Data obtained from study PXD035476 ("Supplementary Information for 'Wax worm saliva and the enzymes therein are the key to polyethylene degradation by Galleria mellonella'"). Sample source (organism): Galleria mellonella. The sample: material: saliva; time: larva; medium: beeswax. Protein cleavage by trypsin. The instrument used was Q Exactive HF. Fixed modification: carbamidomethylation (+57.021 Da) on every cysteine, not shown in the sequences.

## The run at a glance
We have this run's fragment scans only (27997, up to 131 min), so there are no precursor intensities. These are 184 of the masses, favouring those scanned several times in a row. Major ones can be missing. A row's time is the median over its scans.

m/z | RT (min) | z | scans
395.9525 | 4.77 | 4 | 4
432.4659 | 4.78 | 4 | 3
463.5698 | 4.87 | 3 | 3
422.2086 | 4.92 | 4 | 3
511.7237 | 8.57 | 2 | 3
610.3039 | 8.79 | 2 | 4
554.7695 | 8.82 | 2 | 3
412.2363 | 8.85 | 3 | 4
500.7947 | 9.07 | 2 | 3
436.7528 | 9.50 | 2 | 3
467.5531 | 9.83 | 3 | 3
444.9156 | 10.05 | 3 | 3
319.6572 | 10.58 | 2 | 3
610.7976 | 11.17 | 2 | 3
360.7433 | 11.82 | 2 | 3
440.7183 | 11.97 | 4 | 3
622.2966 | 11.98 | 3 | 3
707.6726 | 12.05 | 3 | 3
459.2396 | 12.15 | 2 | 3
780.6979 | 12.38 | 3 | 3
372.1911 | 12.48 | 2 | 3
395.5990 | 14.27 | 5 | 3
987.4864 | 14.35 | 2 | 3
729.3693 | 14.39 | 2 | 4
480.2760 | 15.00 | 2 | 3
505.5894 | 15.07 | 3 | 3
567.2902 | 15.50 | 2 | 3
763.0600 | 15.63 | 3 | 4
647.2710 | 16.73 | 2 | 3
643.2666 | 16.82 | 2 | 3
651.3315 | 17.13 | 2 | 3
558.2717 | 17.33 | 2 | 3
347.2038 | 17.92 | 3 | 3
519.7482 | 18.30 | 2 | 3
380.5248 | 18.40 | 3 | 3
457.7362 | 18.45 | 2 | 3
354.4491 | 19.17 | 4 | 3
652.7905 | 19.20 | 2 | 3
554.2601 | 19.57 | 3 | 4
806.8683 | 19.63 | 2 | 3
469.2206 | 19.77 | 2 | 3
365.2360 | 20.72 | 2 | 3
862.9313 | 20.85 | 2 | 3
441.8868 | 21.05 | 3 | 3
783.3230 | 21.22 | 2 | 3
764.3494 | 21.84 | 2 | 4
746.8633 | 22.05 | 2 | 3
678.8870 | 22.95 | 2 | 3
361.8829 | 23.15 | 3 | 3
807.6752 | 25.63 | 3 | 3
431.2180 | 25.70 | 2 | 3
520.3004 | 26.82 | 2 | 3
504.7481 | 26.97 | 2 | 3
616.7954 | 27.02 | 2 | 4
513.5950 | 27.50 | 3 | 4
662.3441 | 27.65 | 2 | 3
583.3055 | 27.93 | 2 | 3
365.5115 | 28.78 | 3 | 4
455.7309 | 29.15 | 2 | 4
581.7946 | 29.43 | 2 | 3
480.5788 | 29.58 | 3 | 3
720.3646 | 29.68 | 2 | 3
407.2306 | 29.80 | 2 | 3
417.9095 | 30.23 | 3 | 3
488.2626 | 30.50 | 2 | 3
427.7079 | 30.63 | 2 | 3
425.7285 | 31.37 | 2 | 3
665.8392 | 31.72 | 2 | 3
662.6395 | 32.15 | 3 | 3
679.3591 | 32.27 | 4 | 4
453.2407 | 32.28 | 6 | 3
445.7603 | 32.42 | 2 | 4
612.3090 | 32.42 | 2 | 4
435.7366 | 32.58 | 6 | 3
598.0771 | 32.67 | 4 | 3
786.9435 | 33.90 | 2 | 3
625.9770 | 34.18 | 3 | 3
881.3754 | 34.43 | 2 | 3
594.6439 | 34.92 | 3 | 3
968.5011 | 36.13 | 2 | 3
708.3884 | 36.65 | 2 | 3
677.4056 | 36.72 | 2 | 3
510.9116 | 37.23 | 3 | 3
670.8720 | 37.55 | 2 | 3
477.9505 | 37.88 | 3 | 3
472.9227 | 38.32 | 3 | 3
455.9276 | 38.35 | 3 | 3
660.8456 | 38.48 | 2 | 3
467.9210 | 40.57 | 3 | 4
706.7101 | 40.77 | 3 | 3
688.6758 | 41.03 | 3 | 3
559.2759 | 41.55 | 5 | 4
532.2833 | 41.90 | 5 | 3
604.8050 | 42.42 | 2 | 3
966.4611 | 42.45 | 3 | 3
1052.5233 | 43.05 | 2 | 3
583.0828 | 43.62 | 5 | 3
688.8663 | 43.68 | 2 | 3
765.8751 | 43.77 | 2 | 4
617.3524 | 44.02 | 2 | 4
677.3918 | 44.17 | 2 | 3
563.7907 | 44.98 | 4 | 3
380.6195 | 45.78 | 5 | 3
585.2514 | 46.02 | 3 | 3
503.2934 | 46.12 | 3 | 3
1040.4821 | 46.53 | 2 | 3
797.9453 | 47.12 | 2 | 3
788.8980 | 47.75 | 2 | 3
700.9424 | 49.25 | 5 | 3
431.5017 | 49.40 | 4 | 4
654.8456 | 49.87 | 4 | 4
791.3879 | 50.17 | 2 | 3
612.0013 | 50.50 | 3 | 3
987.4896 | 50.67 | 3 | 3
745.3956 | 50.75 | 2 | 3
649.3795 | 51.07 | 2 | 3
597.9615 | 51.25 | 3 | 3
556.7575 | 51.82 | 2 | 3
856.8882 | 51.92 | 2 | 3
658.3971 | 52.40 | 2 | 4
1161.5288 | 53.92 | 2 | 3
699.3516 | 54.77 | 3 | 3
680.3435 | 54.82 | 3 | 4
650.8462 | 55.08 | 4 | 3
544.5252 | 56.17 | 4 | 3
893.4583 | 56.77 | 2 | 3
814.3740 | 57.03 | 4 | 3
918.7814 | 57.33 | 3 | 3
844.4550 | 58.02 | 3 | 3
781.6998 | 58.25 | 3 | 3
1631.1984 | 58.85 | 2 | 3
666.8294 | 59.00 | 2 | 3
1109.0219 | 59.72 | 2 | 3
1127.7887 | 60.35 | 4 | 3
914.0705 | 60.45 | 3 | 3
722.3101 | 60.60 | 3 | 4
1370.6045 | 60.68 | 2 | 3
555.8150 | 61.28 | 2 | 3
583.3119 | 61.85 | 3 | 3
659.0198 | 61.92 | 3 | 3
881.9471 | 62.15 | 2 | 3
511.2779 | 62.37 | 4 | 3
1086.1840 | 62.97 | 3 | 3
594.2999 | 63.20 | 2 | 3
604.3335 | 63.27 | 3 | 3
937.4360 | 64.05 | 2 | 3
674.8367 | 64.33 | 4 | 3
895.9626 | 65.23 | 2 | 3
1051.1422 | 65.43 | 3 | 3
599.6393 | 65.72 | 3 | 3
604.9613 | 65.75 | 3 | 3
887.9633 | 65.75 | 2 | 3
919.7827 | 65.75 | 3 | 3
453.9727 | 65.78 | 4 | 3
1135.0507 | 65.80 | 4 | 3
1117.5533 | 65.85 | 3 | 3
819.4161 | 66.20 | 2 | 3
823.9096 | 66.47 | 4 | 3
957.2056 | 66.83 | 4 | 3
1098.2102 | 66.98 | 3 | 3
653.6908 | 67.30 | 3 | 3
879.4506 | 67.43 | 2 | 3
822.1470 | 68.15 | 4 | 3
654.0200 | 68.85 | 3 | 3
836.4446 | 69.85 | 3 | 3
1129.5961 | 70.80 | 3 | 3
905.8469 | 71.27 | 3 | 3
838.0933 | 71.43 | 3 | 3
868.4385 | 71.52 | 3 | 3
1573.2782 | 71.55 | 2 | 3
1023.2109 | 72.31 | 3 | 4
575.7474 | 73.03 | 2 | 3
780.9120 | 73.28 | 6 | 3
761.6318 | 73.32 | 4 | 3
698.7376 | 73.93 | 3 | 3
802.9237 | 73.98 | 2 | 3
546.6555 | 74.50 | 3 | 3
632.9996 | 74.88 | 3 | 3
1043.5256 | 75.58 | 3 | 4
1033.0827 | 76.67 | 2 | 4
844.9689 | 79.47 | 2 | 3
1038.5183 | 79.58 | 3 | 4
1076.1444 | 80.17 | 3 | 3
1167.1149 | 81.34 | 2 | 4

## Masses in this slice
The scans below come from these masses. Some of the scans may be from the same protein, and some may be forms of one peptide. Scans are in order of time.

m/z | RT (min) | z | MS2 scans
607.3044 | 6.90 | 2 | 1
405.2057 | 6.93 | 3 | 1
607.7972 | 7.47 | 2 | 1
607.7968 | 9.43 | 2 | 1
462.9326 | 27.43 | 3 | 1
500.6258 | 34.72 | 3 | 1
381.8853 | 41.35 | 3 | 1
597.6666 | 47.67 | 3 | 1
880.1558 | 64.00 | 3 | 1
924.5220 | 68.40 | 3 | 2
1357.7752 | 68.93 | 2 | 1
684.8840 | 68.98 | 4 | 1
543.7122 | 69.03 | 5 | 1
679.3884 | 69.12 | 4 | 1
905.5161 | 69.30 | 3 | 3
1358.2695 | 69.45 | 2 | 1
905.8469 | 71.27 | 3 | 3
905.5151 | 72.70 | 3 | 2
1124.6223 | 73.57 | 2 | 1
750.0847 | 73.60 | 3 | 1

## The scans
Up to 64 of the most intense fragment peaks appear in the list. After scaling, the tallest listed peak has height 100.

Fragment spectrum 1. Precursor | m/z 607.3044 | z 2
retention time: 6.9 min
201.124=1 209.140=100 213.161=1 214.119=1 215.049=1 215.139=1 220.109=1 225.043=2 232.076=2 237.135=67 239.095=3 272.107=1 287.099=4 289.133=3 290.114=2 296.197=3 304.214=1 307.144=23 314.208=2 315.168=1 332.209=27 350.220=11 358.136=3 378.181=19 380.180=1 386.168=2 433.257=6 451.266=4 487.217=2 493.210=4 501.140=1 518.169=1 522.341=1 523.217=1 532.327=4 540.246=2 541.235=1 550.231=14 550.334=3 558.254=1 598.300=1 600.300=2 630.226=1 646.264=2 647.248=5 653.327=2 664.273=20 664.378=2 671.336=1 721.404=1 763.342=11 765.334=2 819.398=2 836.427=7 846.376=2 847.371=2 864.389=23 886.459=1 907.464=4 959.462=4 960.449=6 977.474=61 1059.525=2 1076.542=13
Likeliest peptide: HVITVNGDACK - secure, 99%
Peak identities: internal TV (201.124), a2+ (209.140), internal VI (213.161), internal VN (214.119), internal IT (215.139), internal AC (232.076), b2+ (237.135), internal NGD (287.099), y2-H2O+ (289.133), y2-NH3+ (290.114), internal VIT-H2O (296.197), y2+ (307.144), internal VIT (314.208), internal TVN (315.168), b3-H2O+ (332.209), b3+ (350.220), internal NGDA (358.136), y3+ (378.181), internal VNGD (386.168), b4-H2O+ (433.257), b4+ (451.266), y4+ (493.210), a5+ (522.341), b5-H2O+ (532.327), y5+ (550.231), b5+ (550.334), parent-H2O++ (598.300), y6-H2O+ (646.264), y6-NH3+ (647.248), y6+ (664.273), b6+ (664.378), b7+ (721.404), y7+ (763.342), b8-NH3+ (819.398), b8+ (836.427), y8-H2O+ (846.376), y8+ (864.389), b9+ (907.464), y9-H2O+ (959.462), y9-NH3+ (960.449), y9+ (977.474), y10-NH3+ (1059.525), y10+ (1076.542)

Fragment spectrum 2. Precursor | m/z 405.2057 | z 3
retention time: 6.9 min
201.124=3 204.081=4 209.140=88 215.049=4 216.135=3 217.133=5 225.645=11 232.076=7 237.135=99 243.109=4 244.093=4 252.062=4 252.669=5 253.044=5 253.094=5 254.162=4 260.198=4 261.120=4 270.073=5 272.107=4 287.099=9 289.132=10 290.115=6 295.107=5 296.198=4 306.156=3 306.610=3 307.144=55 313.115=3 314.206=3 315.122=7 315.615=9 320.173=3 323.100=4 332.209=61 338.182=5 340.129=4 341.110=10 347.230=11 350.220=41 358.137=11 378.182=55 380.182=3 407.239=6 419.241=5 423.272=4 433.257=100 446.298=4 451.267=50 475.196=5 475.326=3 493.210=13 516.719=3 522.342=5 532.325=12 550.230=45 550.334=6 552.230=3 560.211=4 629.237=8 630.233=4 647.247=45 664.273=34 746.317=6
Same neutral mass as scan 1, at another charge and at about the same time. Recurring here: scan 1's b3+, b4+, b5+, y2+, y3+, y4+, y5+ and y6+.
Likeliest peptide: HVITVNGDACK - secure, 99%
Peak identities: internal TV (201.124), internal AC-CO (204.081), a2+ (209.140), b4-H2O++ (217.133), internal AC (232.076), b2+ (237.135), internal GDA (244.093), internal NGD (287.099), y2-H2O+ (289.132), y2-NH3+ (290.115), internal VIT-H2O (296.198), y2+ (307.144), internal VIT (314.206), b3-H2O+ (332.209), b3+ (350.220), internal NGDA (358.137), y3+ (378.182), a4+ (423.272), b4-H2O+ (433.257), b4+ (451.267), y4-H2O+ (475.196), y4+ (493.210), a5+ (522.342), b5-H2O+ (532.325), y5+ (550.230), b5+ (550.334), y6-NH3+ (647.247), y6+ (664.273), y7-NH3+ (746.317)

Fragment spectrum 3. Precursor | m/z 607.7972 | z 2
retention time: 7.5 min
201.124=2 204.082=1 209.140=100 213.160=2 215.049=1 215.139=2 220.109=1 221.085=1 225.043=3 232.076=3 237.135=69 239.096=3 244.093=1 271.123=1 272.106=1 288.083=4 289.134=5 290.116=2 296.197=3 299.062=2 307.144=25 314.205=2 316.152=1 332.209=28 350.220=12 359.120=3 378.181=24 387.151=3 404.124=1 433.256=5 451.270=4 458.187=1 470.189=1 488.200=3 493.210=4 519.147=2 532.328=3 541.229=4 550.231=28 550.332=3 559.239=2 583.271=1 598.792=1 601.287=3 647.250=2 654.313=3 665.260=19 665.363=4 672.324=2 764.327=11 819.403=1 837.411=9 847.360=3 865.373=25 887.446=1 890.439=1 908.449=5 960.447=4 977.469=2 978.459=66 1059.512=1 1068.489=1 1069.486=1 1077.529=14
Against scan 2, this peptide measures about 0.98 Da heavier. Recurring here: that scan's b2+, b3+, b4+, b5+, y2+, y3+, y4+ and y5+. Shifted by that mass: that scan's y6+ to 665.260.
Likeliest peptide: HVITVN(deam)GDACK - secure, 99%
Peak identities: internal TV (201.124), internal AC-CO (204.082), a2+ (209.140), internal VI (213.160), internal IT (215.139), internal AC (232.076), b2+ (237.135), internal GDA (244.093), internal N(deam)GD (288.083), y2-H2O+ (289.134), y2-NH3+ (290.116), internal VIT-H2O (296.197), y2+ (307.144), internal VIT (314.205), internal TVN(deam) (316.152), b3-H2O+ (332.209), b3+ (350.220), internal N(deam)GDA (359.120), y3+ (378.181), internal VN(deam)GD (387.151), internal GDAC (404.124), b4-H2O+ (433.256), b4+ (451.270), y4+ (493.210), b5-H2O+ (532.328), y5+ (550.231), b5+ (550.332), parent-H2O++ (598.792), y6-H2O+ (647.250), y6+ (665.260), b6+ (665.363), y7+ (764.327), b8-H2O+ (819.403), b8+ (837.411), y8-H2O+ (847.360), y8+ (865.373), b9-H2O+ (890.439), b9+ (908.449), y9-H2O+ (960.447), y9+ (978.459), y10-H2O+ (1059.512), b10+ (1068.489), b10+ isotope (1069.486), y10+ (1077.529)

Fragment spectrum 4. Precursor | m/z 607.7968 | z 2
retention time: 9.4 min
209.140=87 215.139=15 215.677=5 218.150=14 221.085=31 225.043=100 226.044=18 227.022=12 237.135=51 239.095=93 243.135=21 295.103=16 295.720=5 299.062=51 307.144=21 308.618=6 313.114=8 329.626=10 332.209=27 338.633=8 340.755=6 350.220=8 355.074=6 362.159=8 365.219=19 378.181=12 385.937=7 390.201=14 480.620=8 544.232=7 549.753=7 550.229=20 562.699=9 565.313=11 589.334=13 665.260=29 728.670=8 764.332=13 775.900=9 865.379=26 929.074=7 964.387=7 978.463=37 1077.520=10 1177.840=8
The same precursor as scan 3, but 2 min later. The peaks in common include scan 3's y2+, y3+, y5+, y6+, y7+, y8+, y9+ and y10+.
Likeliest peptide: HVITVN(deam)GDACK - secure, 99%
Peak identities: a2+ (209.140), b2+ (237.135), y2+ (307.144), b3-H2O+ (332.209), b3+ (350.220), y3+ (378.181), y5+ (550.229), y6+ (665.260), y7+ (764.332), y8+ (865.379), y9+ (978.463), y10+ (1077.520)

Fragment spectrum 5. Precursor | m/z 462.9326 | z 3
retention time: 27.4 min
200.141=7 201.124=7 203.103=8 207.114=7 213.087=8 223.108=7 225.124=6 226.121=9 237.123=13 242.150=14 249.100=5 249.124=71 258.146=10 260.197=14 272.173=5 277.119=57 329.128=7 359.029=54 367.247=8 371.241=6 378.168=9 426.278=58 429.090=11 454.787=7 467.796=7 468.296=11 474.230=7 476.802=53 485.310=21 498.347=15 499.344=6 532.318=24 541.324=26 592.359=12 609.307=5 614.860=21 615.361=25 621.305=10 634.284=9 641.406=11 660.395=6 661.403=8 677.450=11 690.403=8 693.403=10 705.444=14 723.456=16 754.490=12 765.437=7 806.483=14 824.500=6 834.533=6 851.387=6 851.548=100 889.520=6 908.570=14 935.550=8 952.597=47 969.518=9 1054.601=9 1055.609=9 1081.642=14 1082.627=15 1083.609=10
Likeliest peptide: SAFETPLRPGALK - secure, 99%
Peak identities: internal PGA (226.121), internal GAL (242.150), internal FE-CO (249.124), y2+ (260.197), internal FE (277.119), internal PLR (367.247), internal FET (378.168), y8++ (426.278), y9-H2O++ (467.796), internal TPLR (468.296), y9++ (476.802), y5+ (485.310), y10-H2O++ (532.318), y10++ (541.324), internal PLRPGA (592.359), y11++ (614.860), y11++ isotope (615.361), y6+ (641.406), y7+ (754.490), y8+ (851.548), y9+ (952.597), y10+ (1081.642)

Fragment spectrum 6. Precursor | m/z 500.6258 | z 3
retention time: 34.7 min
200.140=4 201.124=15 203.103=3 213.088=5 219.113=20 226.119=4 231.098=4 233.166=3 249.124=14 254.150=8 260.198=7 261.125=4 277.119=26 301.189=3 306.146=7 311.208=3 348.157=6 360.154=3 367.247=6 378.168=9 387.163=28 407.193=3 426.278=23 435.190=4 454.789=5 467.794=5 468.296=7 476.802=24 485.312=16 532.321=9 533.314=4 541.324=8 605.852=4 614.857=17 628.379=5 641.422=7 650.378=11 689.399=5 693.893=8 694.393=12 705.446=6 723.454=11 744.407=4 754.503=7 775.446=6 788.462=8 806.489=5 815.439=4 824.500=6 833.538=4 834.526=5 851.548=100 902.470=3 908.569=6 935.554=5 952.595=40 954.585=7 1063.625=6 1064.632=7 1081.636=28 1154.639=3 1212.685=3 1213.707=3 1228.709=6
Against scan 5, the neutral mass is about 113.08 Da heavier. The peaks in common include that scan's y7+, y8+, y8++, y9+, y9++, y10+, y10++ and y11++.
Likeliest peptide: LSAFETPLRPGALK - secure, 99%
Peak identities: b2+ (201.124), internal ET-CO (203.103), internal ET-H2O (213.088), internal AF (219.113), internal PGA (226.119), internal ET (231.098), internal FE-CO (249.124), b3-H2O+ (254.150), y2+ (260.198), internal FE (277.119), internal SAF (306.146), internal AFE (348.157), internal FET-H2O (360.154), internal PLR (367.247), internal FET (378.168), y8++ (426.278), internal SAFE (435.190), y9-H2O++ (467.794), internal TPLR (468.296), y9++ (476.802), y5+ (485.312), y10-H2O++ (532.321), y10++ (541.324), y11-H2O++ (605.852), y11++ (614.857), y12++ (650.378), y13++ (693.893), y13++ isotope (694.393), y7+ (754.503), y8-NH3+ (834.526), y8+ (851.548), y9+ (952.595), y10-H2O+ (1063.625), y10-H2O+ isotope (1064.632), y10+ (1081.636), y11+ (1228.709)

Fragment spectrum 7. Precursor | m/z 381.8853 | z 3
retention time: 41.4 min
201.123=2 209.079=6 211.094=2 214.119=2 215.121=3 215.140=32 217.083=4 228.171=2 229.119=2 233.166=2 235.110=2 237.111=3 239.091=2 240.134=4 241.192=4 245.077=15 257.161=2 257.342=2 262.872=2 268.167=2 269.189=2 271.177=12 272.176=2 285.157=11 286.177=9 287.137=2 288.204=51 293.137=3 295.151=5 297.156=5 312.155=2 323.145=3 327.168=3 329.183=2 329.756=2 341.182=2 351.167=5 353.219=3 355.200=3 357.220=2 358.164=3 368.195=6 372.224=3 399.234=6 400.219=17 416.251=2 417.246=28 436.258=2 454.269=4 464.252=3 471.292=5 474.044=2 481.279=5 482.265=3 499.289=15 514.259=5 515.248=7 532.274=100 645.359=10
Likeliest peptide: TIANVIDEIR - secure, 99%
Peak identities: internal ID-CO (201.123), internal NV (214.119), b2+ (215.140), internal DE-CO (217.083), internal ID (229.119), internal DE (245.077), b3-H2O+ (268.167), y2-NH3+ (271.177), internal ANV (285.157), b3+ (286.177), y2+ (288.204), internal IDE (358.164), a4+ (372.224), y3-H2O+ (399.234), b4+ (400.219), y3+ (417.246), a5+ (471.292), b5-H2O+ (481.279), b5-NH3+ (482.265), b5+ (499.289), y4-H2O+ (514.259), y4-NH3+ (515.248), y4+ (532.274), y5+ (645.359)

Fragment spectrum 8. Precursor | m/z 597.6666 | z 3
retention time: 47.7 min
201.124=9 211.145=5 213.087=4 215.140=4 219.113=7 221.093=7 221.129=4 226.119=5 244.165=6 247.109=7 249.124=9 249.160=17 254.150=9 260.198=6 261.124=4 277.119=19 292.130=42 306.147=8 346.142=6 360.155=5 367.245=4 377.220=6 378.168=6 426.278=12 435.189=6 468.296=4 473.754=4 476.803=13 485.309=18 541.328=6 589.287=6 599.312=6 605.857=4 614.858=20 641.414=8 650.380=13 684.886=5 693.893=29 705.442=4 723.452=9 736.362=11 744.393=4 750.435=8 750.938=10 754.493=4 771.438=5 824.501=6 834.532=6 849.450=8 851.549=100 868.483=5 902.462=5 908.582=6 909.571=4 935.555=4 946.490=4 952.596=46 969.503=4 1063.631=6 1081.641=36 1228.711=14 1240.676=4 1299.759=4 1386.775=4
Against scan 6, this peptide measures about 291.12 Da heavier. Recurring here: scan 6's y9+, y9++, y10+, y10++, y11+, y11++, y12++ and y13++.
Likeliest peptide: AGYLSAFETPLRPGALK - secure, 99%
Peak identities: internal LS (201.124), internal PL (211.145), internal AF (219.113), internal GY (221.093), internal PGA (226.119), internal FE-CO (249.124), y2+ (260.198), internal FE (277.119), b3+ (292.130), internal SAF (306.147), internal FET-H2O (360.155), internal PLR (367.245), internal FET (378.168), y8++ (426.278), internal SAFE (435.189), internal TPLR (468.296), y9++ (476.803), y5+ (485.309), y10++ (541.328), y11-H2O++ (605.857), y11++ (614.858), y6+ (641.414), y12++ (650.380), y13-H2O++ (684.886), y13++ (693.893), y14++ (750.435), y14++ isotope (750.938), y7+ (754.493), y8+ (851.549), y9+ (952.596), y10-H2O+ (1063.631), y10+ (1081.641), y11+ (1228.711), y13+ (1386.775)

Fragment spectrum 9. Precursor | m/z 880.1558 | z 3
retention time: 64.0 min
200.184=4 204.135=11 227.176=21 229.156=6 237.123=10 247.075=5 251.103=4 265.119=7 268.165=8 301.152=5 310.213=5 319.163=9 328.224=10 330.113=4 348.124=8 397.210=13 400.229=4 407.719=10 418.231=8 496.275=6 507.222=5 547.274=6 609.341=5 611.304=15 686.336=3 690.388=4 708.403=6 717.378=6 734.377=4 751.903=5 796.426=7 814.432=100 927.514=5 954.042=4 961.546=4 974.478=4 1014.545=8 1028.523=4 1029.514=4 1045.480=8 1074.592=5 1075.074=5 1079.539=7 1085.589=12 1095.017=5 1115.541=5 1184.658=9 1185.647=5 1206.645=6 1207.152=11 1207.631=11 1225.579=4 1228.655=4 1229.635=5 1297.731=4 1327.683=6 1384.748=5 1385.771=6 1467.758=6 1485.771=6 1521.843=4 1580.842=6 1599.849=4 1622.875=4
Likeliest peptide: IITYNQLGITHSLVASIPGLEVDGK - secure, 99%
Peak identities: y2+ (204.135), b2+ (227.176), internal TY-CO (237.123), internal TY (265.119), internal IPG (268.165), y3-H2O+ (301.152), b3-H2O+ (310.213), y3+ (319.163), b3+ (328.224), internal PGLE (397.210), y8++ (407.719), y4+ (418.231), internal PGLEV (496.275), internal TYNQ (507.222), y5+ (547.274), internal PGLEVD (611.304), y7+ (717.378), y8-H2O+ (796.426), y8+ (814.432), y9+ (927.514), b18++ (961.546), y10+ (1014.545), y21++ (1074.592), y11+ (1085.589), y12+ (1184.658), y23++ (1206.645), y23++ isotope (1207.152), y13+ (1297.731), y15+ (1521.843), y16+ (1622.875)

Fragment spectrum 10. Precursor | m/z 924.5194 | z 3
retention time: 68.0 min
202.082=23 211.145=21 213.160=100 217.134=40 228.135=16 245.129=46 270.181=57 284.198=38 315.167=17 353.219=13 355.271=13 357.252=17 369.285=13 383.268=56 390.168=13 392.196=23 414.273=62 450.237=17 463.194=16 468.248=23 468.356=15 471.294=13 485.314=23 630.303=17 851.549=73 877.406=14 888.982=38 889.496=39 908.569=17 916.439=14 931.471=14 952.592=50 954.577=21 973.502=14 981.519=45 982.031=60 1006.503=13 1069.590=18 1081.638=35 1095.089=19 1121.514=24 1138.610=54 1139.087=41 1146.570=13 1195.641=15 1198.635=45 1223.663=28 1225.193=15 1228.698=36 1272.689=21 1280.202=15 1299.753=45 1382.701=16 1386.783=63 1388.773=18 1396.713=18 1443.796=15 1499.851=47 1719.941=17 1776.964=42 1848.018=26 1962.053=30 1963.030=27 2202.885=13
Likeliest peptide: unknown

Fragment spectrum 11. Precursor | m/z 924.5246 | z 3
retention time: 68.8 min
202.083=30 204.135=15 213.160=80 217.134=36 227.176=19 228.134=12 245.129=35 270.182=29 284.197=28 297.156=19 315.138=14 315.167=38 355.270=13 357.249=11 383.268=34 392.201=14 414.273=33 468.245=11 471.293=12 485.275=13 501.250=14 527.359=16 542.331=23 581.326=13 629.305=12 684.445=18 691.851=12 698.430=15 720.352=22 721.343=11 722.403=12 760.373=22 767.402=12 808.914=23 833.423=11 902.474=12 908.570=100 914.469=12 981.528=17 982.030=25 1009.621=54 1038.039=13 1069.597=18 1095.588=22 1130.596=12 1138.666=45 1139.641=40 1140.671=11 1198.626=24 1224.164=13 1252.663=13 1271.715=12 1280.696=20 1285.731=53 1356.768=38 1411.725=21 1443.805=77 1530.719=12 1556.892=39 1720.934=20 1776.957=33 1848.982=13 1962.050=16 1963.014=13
Likeliest peptide: no reliable match

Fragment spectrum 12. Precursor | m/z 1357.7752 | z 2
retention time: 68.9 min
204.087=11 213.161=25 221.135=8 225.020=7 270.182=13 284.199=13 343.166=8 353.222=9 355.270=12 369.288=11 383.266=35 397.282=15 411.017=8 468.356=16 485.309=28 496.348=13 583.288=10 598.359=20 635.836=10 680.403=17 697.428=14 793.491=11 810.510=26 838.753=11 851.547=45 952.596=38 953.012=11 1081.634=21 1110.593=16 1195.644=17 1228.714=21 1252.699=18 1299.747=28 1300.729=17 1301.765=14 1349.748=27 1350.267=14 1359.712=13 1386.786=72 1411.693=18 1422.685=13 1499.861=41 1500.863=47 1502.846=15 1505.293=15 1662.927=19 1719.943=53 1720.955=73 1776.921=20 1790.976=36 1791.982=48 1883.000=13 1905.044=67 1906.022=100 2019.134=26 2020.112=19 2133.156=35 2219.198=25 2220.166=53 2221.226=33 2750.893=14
Against scan 8, the neutral mass is about 923.56 Da heavier. Shared peaks include that scan's y5+, y8+, y9+, y10+, y11+ and y13+.
Likeliest peptide: IVLGLSNINAGYLSAFETPLRPGALK - secure, 98%
Peak identities: b2+ (213.161), internal VLG (270.182), internal LGL (284.199), a4+ (355.270), b4+ (383.266), a5+ (468.356), y5+ (485.309), b5+ (496.348), b7-NH3+ (680.403), b7+ (697.428), b8-NH3+ (793.491), b8+ (810.510), y8+ (851.547), y9+ (952.596), y18++ (953.012), y10+ (1081.634), y11+ (1228.714), y12+ (1299.747), y13+ (1386.786), y14+ (1499.861), y14+ isotope (1500.863), y15+ (1662.927), y16+ (1719.943), y16+ isotope (1720.955), y17+ (1790.976), y17+ isotope (1791.982), y18+ (1905.044), y21+ (2219.198)

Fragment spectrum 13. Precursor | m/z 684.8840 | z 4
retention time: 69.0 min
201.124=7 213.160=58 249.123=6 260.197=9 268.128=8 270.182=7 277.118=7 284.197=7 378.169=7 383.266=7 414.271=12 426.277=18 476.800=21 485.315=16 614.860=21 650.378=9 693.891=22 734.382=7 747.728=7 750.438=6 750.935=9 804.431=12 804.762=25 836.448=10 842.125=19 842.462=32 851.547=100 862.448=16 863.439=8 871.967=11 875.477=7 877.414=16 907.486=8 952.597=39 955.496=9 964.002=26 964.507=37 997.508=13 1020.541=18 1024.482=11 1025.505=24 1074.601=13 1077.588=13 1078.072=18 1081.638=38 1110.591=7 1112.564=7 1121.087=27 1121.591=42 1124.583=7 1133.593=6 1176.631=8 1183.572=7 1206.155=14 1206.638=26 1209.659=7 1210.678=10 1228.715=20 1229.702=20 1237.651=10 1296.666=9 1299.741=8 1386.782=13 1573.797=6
Likeliest peptide: no confident match

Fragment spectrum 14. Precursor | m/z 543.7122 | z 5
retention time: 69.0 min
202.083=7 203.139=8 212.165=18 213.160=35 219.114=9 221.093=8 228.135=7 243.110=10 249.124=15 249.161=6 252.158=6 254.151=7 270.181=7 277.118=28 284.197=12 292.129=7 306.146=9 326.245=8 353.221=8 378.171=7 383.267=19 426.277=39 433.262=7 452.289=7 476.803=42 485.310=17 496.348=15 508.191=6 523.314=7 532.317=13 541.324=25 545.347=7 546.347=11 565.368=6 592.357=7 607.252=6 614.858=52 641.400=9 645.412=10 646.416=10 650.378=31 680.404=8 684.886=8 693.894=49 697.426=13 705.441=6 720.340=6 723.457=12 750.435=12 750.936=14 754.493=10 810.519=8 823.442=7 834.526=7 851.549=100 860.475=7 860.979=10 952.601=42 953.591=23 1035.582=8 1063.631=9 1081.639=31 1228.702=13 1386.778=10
Same neutral mass as scan 12, in a different charge state and at about the same time. Recurring here: that scan's b7+, b8+, y5+, y8+, y9+, y10+, y11+ and y13+.
Likeliest peptide: IVLGLSNINAGYLSAFETPLRPGALK - secure, 99%
Peak identities: internal SN (202.083), b2+ (213.160), internal AF (219.114), internal GY (221.093), internal NI (228.135), internal NAG (243.110), internal FE-CO (249.124), internal VLG (270.181), internal FE (277.118), internal LGL (284.197), internal AGY (292.129), internal SAF (306.146), b3+ (326.245), b4+ (383.267), y8++ (426.277), y9++ (476.803), y5+ (485.310), b5+ (496.348), y10-H2O++ (532.317), y10++ (541.324), b6-H2O+ (565.368), internal PLRPGA (592.357), y11++ (614.858), y12++ (650.378), b7-NH3+ (680.404), y13-H2O++ (684.886), y13++ (693.894), b7+ (697.426), y14++ (750.435), y14++ isotope (750.936), y7+ (754.493), b8+ (810.519), y8-NH3+ (834.526), y8+ (851.549), y16++ (860.475), y16++ isotope (860.979), y9+ (952.601), b11-NH3+ (1035.582), y10-H2O+ (1063.631), y10+ (1081.639), y11+ (1228.702), y13+ (1386.778)

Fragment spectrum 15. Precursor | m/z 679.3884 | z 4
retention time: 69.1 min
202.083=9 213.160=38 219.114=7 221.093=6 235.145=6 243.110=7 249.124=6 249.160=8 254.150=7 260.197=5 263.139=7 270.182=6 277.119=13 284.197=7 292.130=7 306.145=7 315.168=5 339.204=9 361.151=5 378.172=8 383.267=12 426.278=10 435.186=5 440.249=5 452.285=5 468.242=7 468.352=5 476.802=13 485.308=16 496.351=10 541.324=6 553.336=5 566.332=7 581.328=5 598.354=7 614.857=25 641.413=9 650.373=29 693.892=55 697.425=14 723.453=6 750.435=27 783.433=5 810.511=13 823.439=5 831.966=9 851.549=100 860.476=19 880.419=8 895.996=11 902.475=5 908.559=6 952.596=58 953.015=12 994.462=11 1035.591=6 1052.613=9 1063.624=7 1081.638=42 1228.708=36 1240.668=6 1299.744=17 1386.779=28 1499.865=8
Same neutral mass as scan 14, at another charge and at about the same time. Recurring here: scan 14's y10++, y11+, y11++, y12++, y13+, y13++, y14++ and y16++.
Likeliest peptide: IVLGLSNINAGYLSAFETPLRPGALK - secure, 99%
Peak identities: internal SN (202.083), b2+ (213.160), internal AF (219.114), internal GY (221.093), internal NAG (243.110), internal FE-CO (249.124), y2+ (260.197), internal VLG (270.182), internal FE (277.119), internal LGL (284.197), internal AGY (292.130), internal SAF (306.145), internal LSN (315.168), internal PGAL (339.204), b4+ (383.267), y8++ (426.278), internal SAFE (435.186), y9++ (476.802), y5+ (485.308), b5+ (496.351), y10++ (541.324), y11++ (614.857), y6+ (641.413), y12++ (650.373), y13++ (693.892), b7+ (697.425), y14++ (750.435), b8+ (810.511), y15++ (831.966), y8+ (851.549), y16++ (860.476), y17++ (895.996), y9+ (952.596), y18++ (953.015), b11-NH3+ (1035.591), b11+ (1052.613), y10-H2O+ (1063.624), y10+ (1081.638), y11+ (1228.708), y12+ (1299.744), y13+ (1386.779), y14+ (1499.865)

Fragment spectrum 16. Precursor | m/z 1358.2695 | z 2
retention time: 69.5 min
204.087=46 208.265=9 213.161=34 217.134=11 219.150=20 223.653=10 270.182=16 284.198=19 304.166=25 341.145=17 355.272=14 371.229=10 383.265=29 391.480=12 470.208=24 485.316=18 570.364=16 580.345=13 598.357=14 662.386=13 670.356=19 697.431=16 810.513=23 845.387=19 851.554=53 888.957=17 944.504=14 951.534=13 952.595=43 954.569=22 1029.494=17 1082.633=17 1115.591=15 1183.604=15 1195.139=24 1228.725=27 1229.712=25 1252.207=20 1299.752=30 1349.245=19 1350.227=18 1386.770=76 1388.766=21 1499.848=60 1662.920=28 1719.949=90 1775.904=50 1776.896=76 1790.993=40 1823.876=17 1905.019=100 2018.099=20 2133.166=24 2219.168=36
Likeliest peptide: IVLGLSNINAGYLSAFETPLRPGALK picked at isotope +1 - secure, 99%
Peak identities: b2+ (213.161), internal VLG (270.182), internal LGL (284.198), a4+ (355.272), y4-NH3+ (371.229), b4+ (383.265), y5+ (485.316), b7+ (697.431), b8+ (810.513), y8+ (851.554), y18-NH3++ (944.504), y9+ (952.595), y23++ (1195.139), y11+ (1228.725), y12+ (1299.752), parent-NH3++ (1349.245), y13+ (1386.770), y14+ (1499.848), y15+ (1662.920), y16+ (1719.949), y17+ (1790.993), y18+ (1905.019), y19+ (2018.099), y21+ (2219.168)

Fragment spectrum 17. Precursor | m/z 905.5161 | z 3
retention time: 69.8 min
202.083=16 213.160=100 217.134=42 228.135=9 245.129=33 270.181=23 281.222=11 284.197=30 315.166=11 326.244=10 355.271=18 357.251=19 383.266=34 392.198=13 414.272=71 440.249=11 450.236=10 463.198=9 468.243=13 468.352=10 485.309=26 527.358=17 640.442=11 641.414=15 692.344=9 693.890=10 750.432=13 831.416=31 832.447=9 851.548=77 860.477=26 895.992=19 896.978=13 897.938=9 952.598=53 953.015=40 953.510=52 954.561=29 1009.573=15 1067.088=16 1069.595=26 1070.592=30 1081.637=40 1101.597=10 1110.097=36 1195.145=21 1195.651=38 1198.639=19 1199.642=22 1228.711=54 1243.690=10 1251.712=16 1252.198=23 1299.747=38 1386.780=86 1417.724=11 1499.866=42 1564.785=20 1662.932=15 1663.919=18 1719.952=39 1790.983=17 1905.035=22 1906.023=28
Same neutral mass as scan 14, in a different charge state. The peaks in common include that scan's y8+, y9+, y10+, y11+, y13+, y13++, y14++ and y16++.
Likeliest peptide: IVLGLSNINAGYLSAFETPLRPGALK - secure, 99%
Peak identities: internal SN (202.083), b2+ (213.160), internal NI (228.135), internal VLG (270.181), internal LGL (284.197), internal LSN (315.166), b3+ (326.244), a4+ (355.271), b4+ (383.266), y5+ (485.309), y6+ (641.414), y13++ (693.890), y14++ (750.432), y8+ (851.548), y16++ (860.477), y17++ (895.992), y9+ (952.598), y18++ (953.015), y18++ isotope (953.510), y19++ (1009.573), y10+ (1081.637), y21-NH3++ (1101.597), y21++ (1110.097), y23++ (1195.145), y23++ isotope (1195.651), b12-NH3+ (1198.639), b12-NH3+ isotope (1199.642), y11+ (1228.711), y24++ (1251.712), y12+ (1299.747), y13+ (1386.780), y14+ (1499.866), y15+ (1662.932), y16+ (1719.952), y17+ (1790.983), y18+ (1905.035), y18+ isotope (1906.023)

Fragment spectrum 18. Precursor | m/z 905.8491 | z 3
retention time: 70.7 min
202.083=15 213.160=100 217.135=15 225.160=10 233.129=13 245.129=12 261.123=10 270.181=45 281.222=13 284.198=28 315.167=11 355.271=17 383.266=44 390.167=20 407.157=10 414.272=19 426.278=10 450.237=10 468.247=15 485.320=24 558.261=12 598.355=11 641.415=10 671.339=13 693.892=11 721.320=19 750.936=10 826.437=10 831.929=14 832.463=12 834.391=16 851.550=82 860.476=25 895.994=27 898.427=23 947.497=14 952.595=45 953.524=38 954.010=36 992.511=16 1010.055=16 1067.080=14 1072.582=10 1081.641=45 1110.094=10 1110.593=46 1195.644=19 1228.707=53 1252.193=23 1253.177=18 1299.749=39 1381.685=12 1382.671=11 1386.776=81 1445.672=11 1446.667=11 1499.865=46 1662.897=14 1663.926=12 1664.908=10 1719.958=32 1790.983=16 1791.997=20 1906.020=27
Against scan 12, this peptide measures about 0.99 Da heavier. Shared peaks include scan 12's y9+, y10+, y11+, y12+, y13+, y14+, y16+ and y17+. Shifted by that mass, divided by the ion's charge: scan 12's y18+ to 1906.020, y18++ to 953.524.
Likeliest peptide: IVLGLSNIN(deam)AGYLSAFETPLRPGALK - probable, 90%
Peak identities: internal SN (202.083), b2+ (213.160), internal VLG (270.181), internal LGL (284.198), internal LSN (315.167), a4+ (355.271), b4+ (383.266), internal N(deam)AGY (407.157), y8++ (426.278), y6+ (641.415), y13++ (693.892), y8+ (851.550), y16++ (860.476), y17++ (895.994), y9+ (952.595), y18++ (953.524), y19++ (1010.055), y20++ (1067.080), y10+ (1081.641), y21++ (1110.593), y23++ (1195.644), y11+ (1228.707), y24++ (1252.193), y12+ (1299.749), y13+ (1386.776), y14+ (1499.865), y16+ (1719.958), y17+ (1790.983), y17+ isotope (1791.997), y18+ (1906.020)

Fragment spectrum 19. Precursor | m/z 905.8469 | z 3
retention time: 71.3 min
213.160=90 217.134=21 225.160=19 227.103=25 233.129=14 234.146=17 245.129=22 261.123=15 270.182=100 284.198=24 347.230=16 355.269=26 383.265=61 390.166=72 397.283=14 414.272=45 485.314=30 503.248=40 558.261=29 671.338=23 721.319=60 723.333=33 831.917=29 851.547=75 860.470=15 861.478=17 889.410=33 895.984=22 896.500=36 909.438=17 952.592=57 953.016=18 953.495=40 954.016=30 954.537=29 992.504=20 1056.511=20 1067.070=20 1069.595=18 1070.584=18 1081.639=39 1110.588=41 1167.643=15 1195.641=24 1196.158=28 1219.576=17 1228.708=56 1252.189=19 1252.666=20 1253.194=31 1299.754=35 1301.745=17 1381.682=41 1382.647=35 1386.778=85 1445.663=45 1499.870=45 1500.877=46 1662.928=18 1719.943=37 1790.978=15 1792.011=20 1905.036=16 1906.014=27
Same precursor as scan 18. A modification may sit on another residue here, which would move the fragments between the two sites. The peaks in common include scan 18's y16+, y16++, y17+, y17++, y20++, y21++, y23++ and y24++.
Likeliest peptide: IVLGLSN(deam)INAGYLSAFETPLRPGALK - favoured, 65%; IVLGLSNIN(deam)AGYLSAFETPLRPGALK - outside chance, 35%
Localization is not certain.
Peak identities (top candidate): b2+ (213.160), internal VLG (270.182), internal LGL (284.198), a4+ (355.269), b4+ (383.265), y5+ (485.314), y8+ (851.547), y16++ (860.470), y17++ (895.984), y9+ (952.592), y18++ (953.016), y20++ (1067.070), y10+ (1081.639), y21++ (1110.588), y23++ (1195.641), y11+ (1228.708), y24++ (1252.189), y12+ (1299.754), y13+ (1386.778), y14+ (1499.870), y14+ isotope (1500.877), y15+ (1662.928), y16+ (1719.943), y17+ (1790.978), y18+ (1905.036)

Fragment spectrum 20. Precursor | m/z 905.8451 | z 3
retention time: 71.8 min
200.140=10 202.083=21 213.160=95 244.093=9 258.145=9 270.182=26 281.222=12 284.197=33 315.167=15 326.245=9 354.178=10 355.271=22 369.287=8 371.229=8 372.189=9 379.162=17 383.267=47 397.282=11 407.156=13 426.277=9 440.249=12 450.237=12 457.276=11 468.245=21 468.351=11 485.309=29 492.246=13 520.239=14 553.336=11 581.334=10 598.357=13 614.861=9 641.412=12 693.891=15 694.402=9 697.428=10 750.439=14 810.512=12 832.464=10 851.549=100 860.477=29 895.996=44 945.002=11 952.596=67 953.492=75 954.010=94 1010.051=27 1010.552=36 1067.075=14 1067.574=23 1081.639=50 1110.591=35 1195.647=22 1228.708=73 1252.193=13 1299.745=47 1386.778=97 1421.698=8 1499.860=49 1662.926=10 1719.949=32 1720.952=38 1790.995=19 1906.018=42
The same precursor as scan 18. Recurring here: scan 18's y17+, y17++, y18+, y19++, y20++, y21++, y23++ and y24++.
Likeliest peptide: IVLGLSNIN(deam)AGYLSAFETPLRPGALK - secure, 99%
Peak identities: internal SN (202.083), b2+ (213.160), internal N(deam)AG (244.093), internal GLS (258.145), internal VLG (270.182), internal LGL (284.197), internal LSN (315.167), b3+ (326.245), a4+ (355.271), y4-NH3+ (371.229), internal GLSN (372.189), b4+ (383.267), internal N(deam)AGY (407.156), y8++ (426.277), y5+ (485.309), y11++ (614.861), y6+ (641.412), y13++ (693.891), b7+ (697.428), y14++ (750.439), b8+ (810.512), y8+ (851.549), y16++ (860.477), y17++ (895.996), y18-NH3++ (945.002), y9+ (952.596), y19++ (1010.051), y19++ isotope (1010.552), y20++ (1067.075), y20++ isotope (1067.574), y10+ (1081.639), y21++ (1110.591), y23++ (1195.647), y11+ (1228.708), y24++ (1252.193), y12+ (1299.745), y13+ (1386.778), y14+ (1499.860), y15+ (1662.926), y16+ (1719.949), y16+ isotope (1720.952), y17+ (1790.995), y18+ (1906.018)

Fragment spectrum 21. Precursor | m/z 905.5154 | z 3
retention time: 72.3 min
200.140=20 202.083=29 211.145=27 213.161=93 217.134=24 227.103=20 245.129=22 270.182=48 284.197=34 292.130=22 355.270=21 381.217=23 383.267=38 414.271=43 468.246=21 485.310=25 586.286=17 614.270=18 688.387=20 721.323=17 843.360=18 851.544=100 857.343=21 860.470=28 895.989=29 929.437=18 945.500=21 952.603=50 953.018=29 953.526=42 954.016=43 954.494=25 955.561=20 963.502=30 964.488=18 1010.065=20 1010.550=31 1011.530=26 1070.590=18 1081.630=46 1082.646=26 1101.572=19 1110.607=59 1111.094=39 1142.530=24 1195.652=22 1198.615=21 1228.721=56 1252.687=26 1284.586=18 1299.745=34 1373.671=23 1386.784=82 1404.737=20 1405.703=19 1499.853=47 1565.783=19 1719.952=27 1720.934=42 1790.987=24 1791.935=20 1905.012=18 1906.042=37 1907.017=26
Same neutral mass as scan 15, at another charge, but 3 min later. Recurring here: that scan's y10+, y11+, y12+, y13+, y14+, y16++, y17++ and y18++.
Likeliest peptide: IVLGLSNINAGYLSAFETPLRPGALK - secure, 98%
Peak identities: b2+ (213.161), internal VLG (270.182), internal LGL (284.197), internal AGY (292.130), a4+ (355.270), b4+ (383.267), y5+ (485.310), y8+ (851.544), y16++ (860.470), y17++ (895.989), y9+ (952.603), y18++ (953.018), y18++ isotope (953.526), y10+ (1081.630), y21-NH3++ (1101.572), y11+ (1228.721), y12+ (1299.745), y13+ (1386.784), y14+ (1499.853), y16+ (1719.952), y17+ (1790.987), y18+ (1905.012)

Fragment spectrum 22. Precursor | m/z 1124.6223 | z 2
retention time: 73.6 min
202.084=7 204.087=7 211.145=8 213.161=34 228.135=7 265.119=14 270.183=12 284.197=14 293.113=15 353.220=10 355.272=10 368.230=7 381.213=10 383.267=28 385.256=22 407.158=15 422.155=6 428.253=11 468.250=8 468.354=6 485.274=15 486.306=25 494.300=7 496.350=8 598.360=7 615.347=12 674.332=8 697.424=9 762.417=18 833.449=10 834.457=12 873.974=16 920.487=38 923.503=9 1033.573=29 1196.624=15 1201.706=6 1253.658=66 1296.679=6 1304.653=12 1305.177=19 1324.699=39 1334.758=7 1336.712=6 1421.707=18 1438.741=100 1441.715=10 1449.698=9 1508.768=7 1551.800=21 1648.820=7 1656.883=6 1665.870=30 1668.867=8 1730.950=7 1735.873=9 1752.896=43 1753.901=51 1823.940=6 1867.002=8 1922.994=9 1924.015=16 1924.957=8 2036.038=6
Relative to scan 21, this peptide measures about 466.29 Da lighter. Shared peaks include scan 21's b2+ and b4+. Moved by the same mass: that scan's y8+ to 385.256 (y3+ here), y9+ to 486.306 (y4+ here), y10+ to 615.347 (y5+ here), y11+ to 762.417 (y6+ here), y12+ to 833.449 (y7+ here).
Likeliest peptide: IVLGLSNINAGYLSAFETPLR - secure, 99%
Peak identities: internal SN (202.084), internal PL (211.145), b2+ (213.161), internal NI (228.135), internal VLG (270.183), internal LGL (284.197), a4+ (355.272), y3-NH3+ (368.230), b4+ (383.267), y3+ (385.256), internal LSNI (428.253), a5+ (468.354), y4+ (486.306), b5+ (496.350), y5+ (615.347), b7+ (697.424), y6+ (762.417), y7+ (833.449), y8+ (920.487), y9+ (1033.573), y10+ (1196.624), y11+ (1253.658), y12+ (1324.699), y13-NH3+ (1421.707), y13+ (1438.741), y15-NH3+ (1648.820), y15+ (1665.870), y16-NH3+ (1735.873), y16+ (1752.896), y16+ isotope (1753.901), y18+ (1922.994)

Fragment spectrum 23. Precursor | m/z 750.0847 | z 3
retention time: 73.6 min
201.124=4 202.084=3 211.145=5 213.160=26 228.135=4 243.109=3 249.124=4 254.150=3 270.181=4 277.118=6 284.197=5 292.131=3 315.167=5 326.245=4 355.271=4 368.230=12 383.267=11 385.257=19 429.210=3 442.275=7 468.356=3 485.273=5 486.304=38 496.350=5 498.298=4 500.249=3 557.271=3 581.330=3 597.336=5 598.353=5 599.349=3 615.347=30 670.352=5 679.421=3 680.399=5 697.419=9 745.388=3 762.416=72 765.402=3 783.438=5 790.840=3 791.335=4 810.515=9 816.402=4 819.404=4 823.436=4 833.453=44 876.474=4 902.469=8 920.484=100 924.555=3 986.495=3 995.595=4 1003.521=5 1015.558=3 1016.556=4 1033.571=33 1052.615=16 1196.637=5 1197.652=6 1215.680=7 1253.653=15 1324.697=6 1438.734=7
Same neutral mass as scan 22, in a different charge state and at about the same time. The peaks in common include that scan's y6+, y7+, y8+, y9+, y10+, y11+, y12+ and y13+.
Likeliest peptide: IVLGLSNINAGYLSAFETPLR - secure, 99%
Peak identities: internal LS (201.124), internal SN (202.084), internal PL (211.145), b2+ (213.160), internal NI (228.135), internal NAG (243.109), internal FE-CO (249.124), internal VLG (270.181), internal FE (277.118), internal LGL (284.197), internal AGY (292.131), internal LSN (315.167), b3+ (326.245), a4+ (355.271), y3-NH3+ (368.230), b4+ (383.267), y3+ (385.257), internal SNIN (429.210), a5+ (468.356), y4+ (486.304), b5+ (496.350), y5-H2O+ (597.336), y5+ (615.347), b7-H2O+ (679.421), b7-NH3+ (680.399), y6-NH3+ (745.388), y6+ (762.416), b8+ (810.515), y7+ (833.453), y8-H2O+ (902.469), y8+ (920.484), b9+ (924.555), b10+ (995.595), y9-H2O+ (1015.558), y9+ (1033.571), b11+ (1052.615), y10+ (1196.637), b12+ (1215.680), y11+ (1253.653), y12+ (1324.697), y13+ (1438.734)

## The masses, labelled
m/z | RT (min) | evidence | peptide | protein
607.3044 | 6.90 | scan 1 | HVITVNGDACK | Apolipophorin isoform X1 (A0A6J1X726)
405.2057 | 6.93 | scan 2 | HVITVNGDACK | Apolipophorin isoform X1 (A0A6J1X726)
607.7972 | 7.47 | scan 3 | HVITVN(deam)GDACK | Apolipophorin isoform X1 (A0A6J1X726)
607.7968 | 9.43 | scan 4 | HVITVN(deam)GDACK | Apolipophorin isoform X1 (A0A6J1X726)
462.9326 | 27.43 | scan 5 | SAFETPLRPGALK | Apolipophorin isoform X1 (A0A6J1X726)
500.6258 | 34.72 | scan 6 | LSAFETPLRPGALK | Apolipophorin isoform X1 (A0A6J1X726)
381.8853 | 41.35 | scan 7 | TIANVIDEIR | Apolipophorin isoform X1 (A0A6J1X726)
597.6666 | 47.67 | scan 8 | AGYLSAFETPLRPGALK | Apolipophorin isoform X1 (A0A6J1X726)
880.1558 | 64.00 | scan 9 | IITYNQLGITHSLVASIPGLEVDGK | Apolipophorin isoform X1 (A0A6J1X726)
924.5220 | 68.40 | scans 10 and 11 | unassigned | -
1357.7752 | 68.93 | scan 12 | IVLGLSNINAGYLSAFETPLRPGALK | Apolipophorin isoform X1 (A0A6J1X726)
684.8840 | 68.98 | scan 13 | unassigned | -
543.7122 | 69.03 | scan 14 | IVLGLSNINAGYLSAFETPLRPGALK | Apolipophorin isoform X1 (A0A6J1X726)
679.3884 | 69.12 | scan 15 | IVLGLSNINAGYLSAFETPLRPGALK | Apolipophorin isoform X1 (A0A6J1X726)
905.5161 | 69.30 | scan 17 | IVLGLSNINAGYLSAFETPLRPGALK | Apolipophorin isoform X1 (A0A6J1X726)
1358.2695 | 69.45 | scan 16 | IVLGLSNINAGYLSAFETPLRPGALK picked at isotope +1 | Apolipophorin isoform X1 (A0A6J1X726)
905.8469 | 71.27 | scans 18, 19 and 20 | IVLGLSNIN(deam)AGYLSAFETPLRPGALK | Apolipophorin isoform X1 (A0A6J1X726)
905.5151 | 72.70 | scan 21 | IVLGLSNINAGYLSAFETPLRPGALK | Apolipophorin isoform X1 (A0A6J1X726)
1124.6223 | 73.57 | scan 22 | IVLGLSNINAGYLSAFETPLR | Apolipophorin isoform X1 (A0A6J1X726)
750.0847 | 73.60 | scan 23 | IVLGLSNINAGYLSAFETPLR | Apolipophorin isoform X1 (A0A6J1X726)

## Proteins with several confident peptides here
- Scans 1, 2, 3, 4, 5, 6, 7, 8, 9, 12, 14, 15, 16, 17, 18, 19, 20, 21, 22 and 23: 8 peptides of Apolipophorin isoform X1 (LOC113521068, A0A6J1X726). These scans cover residues 3108-3154 and 3167-3191 of its 3305 residues.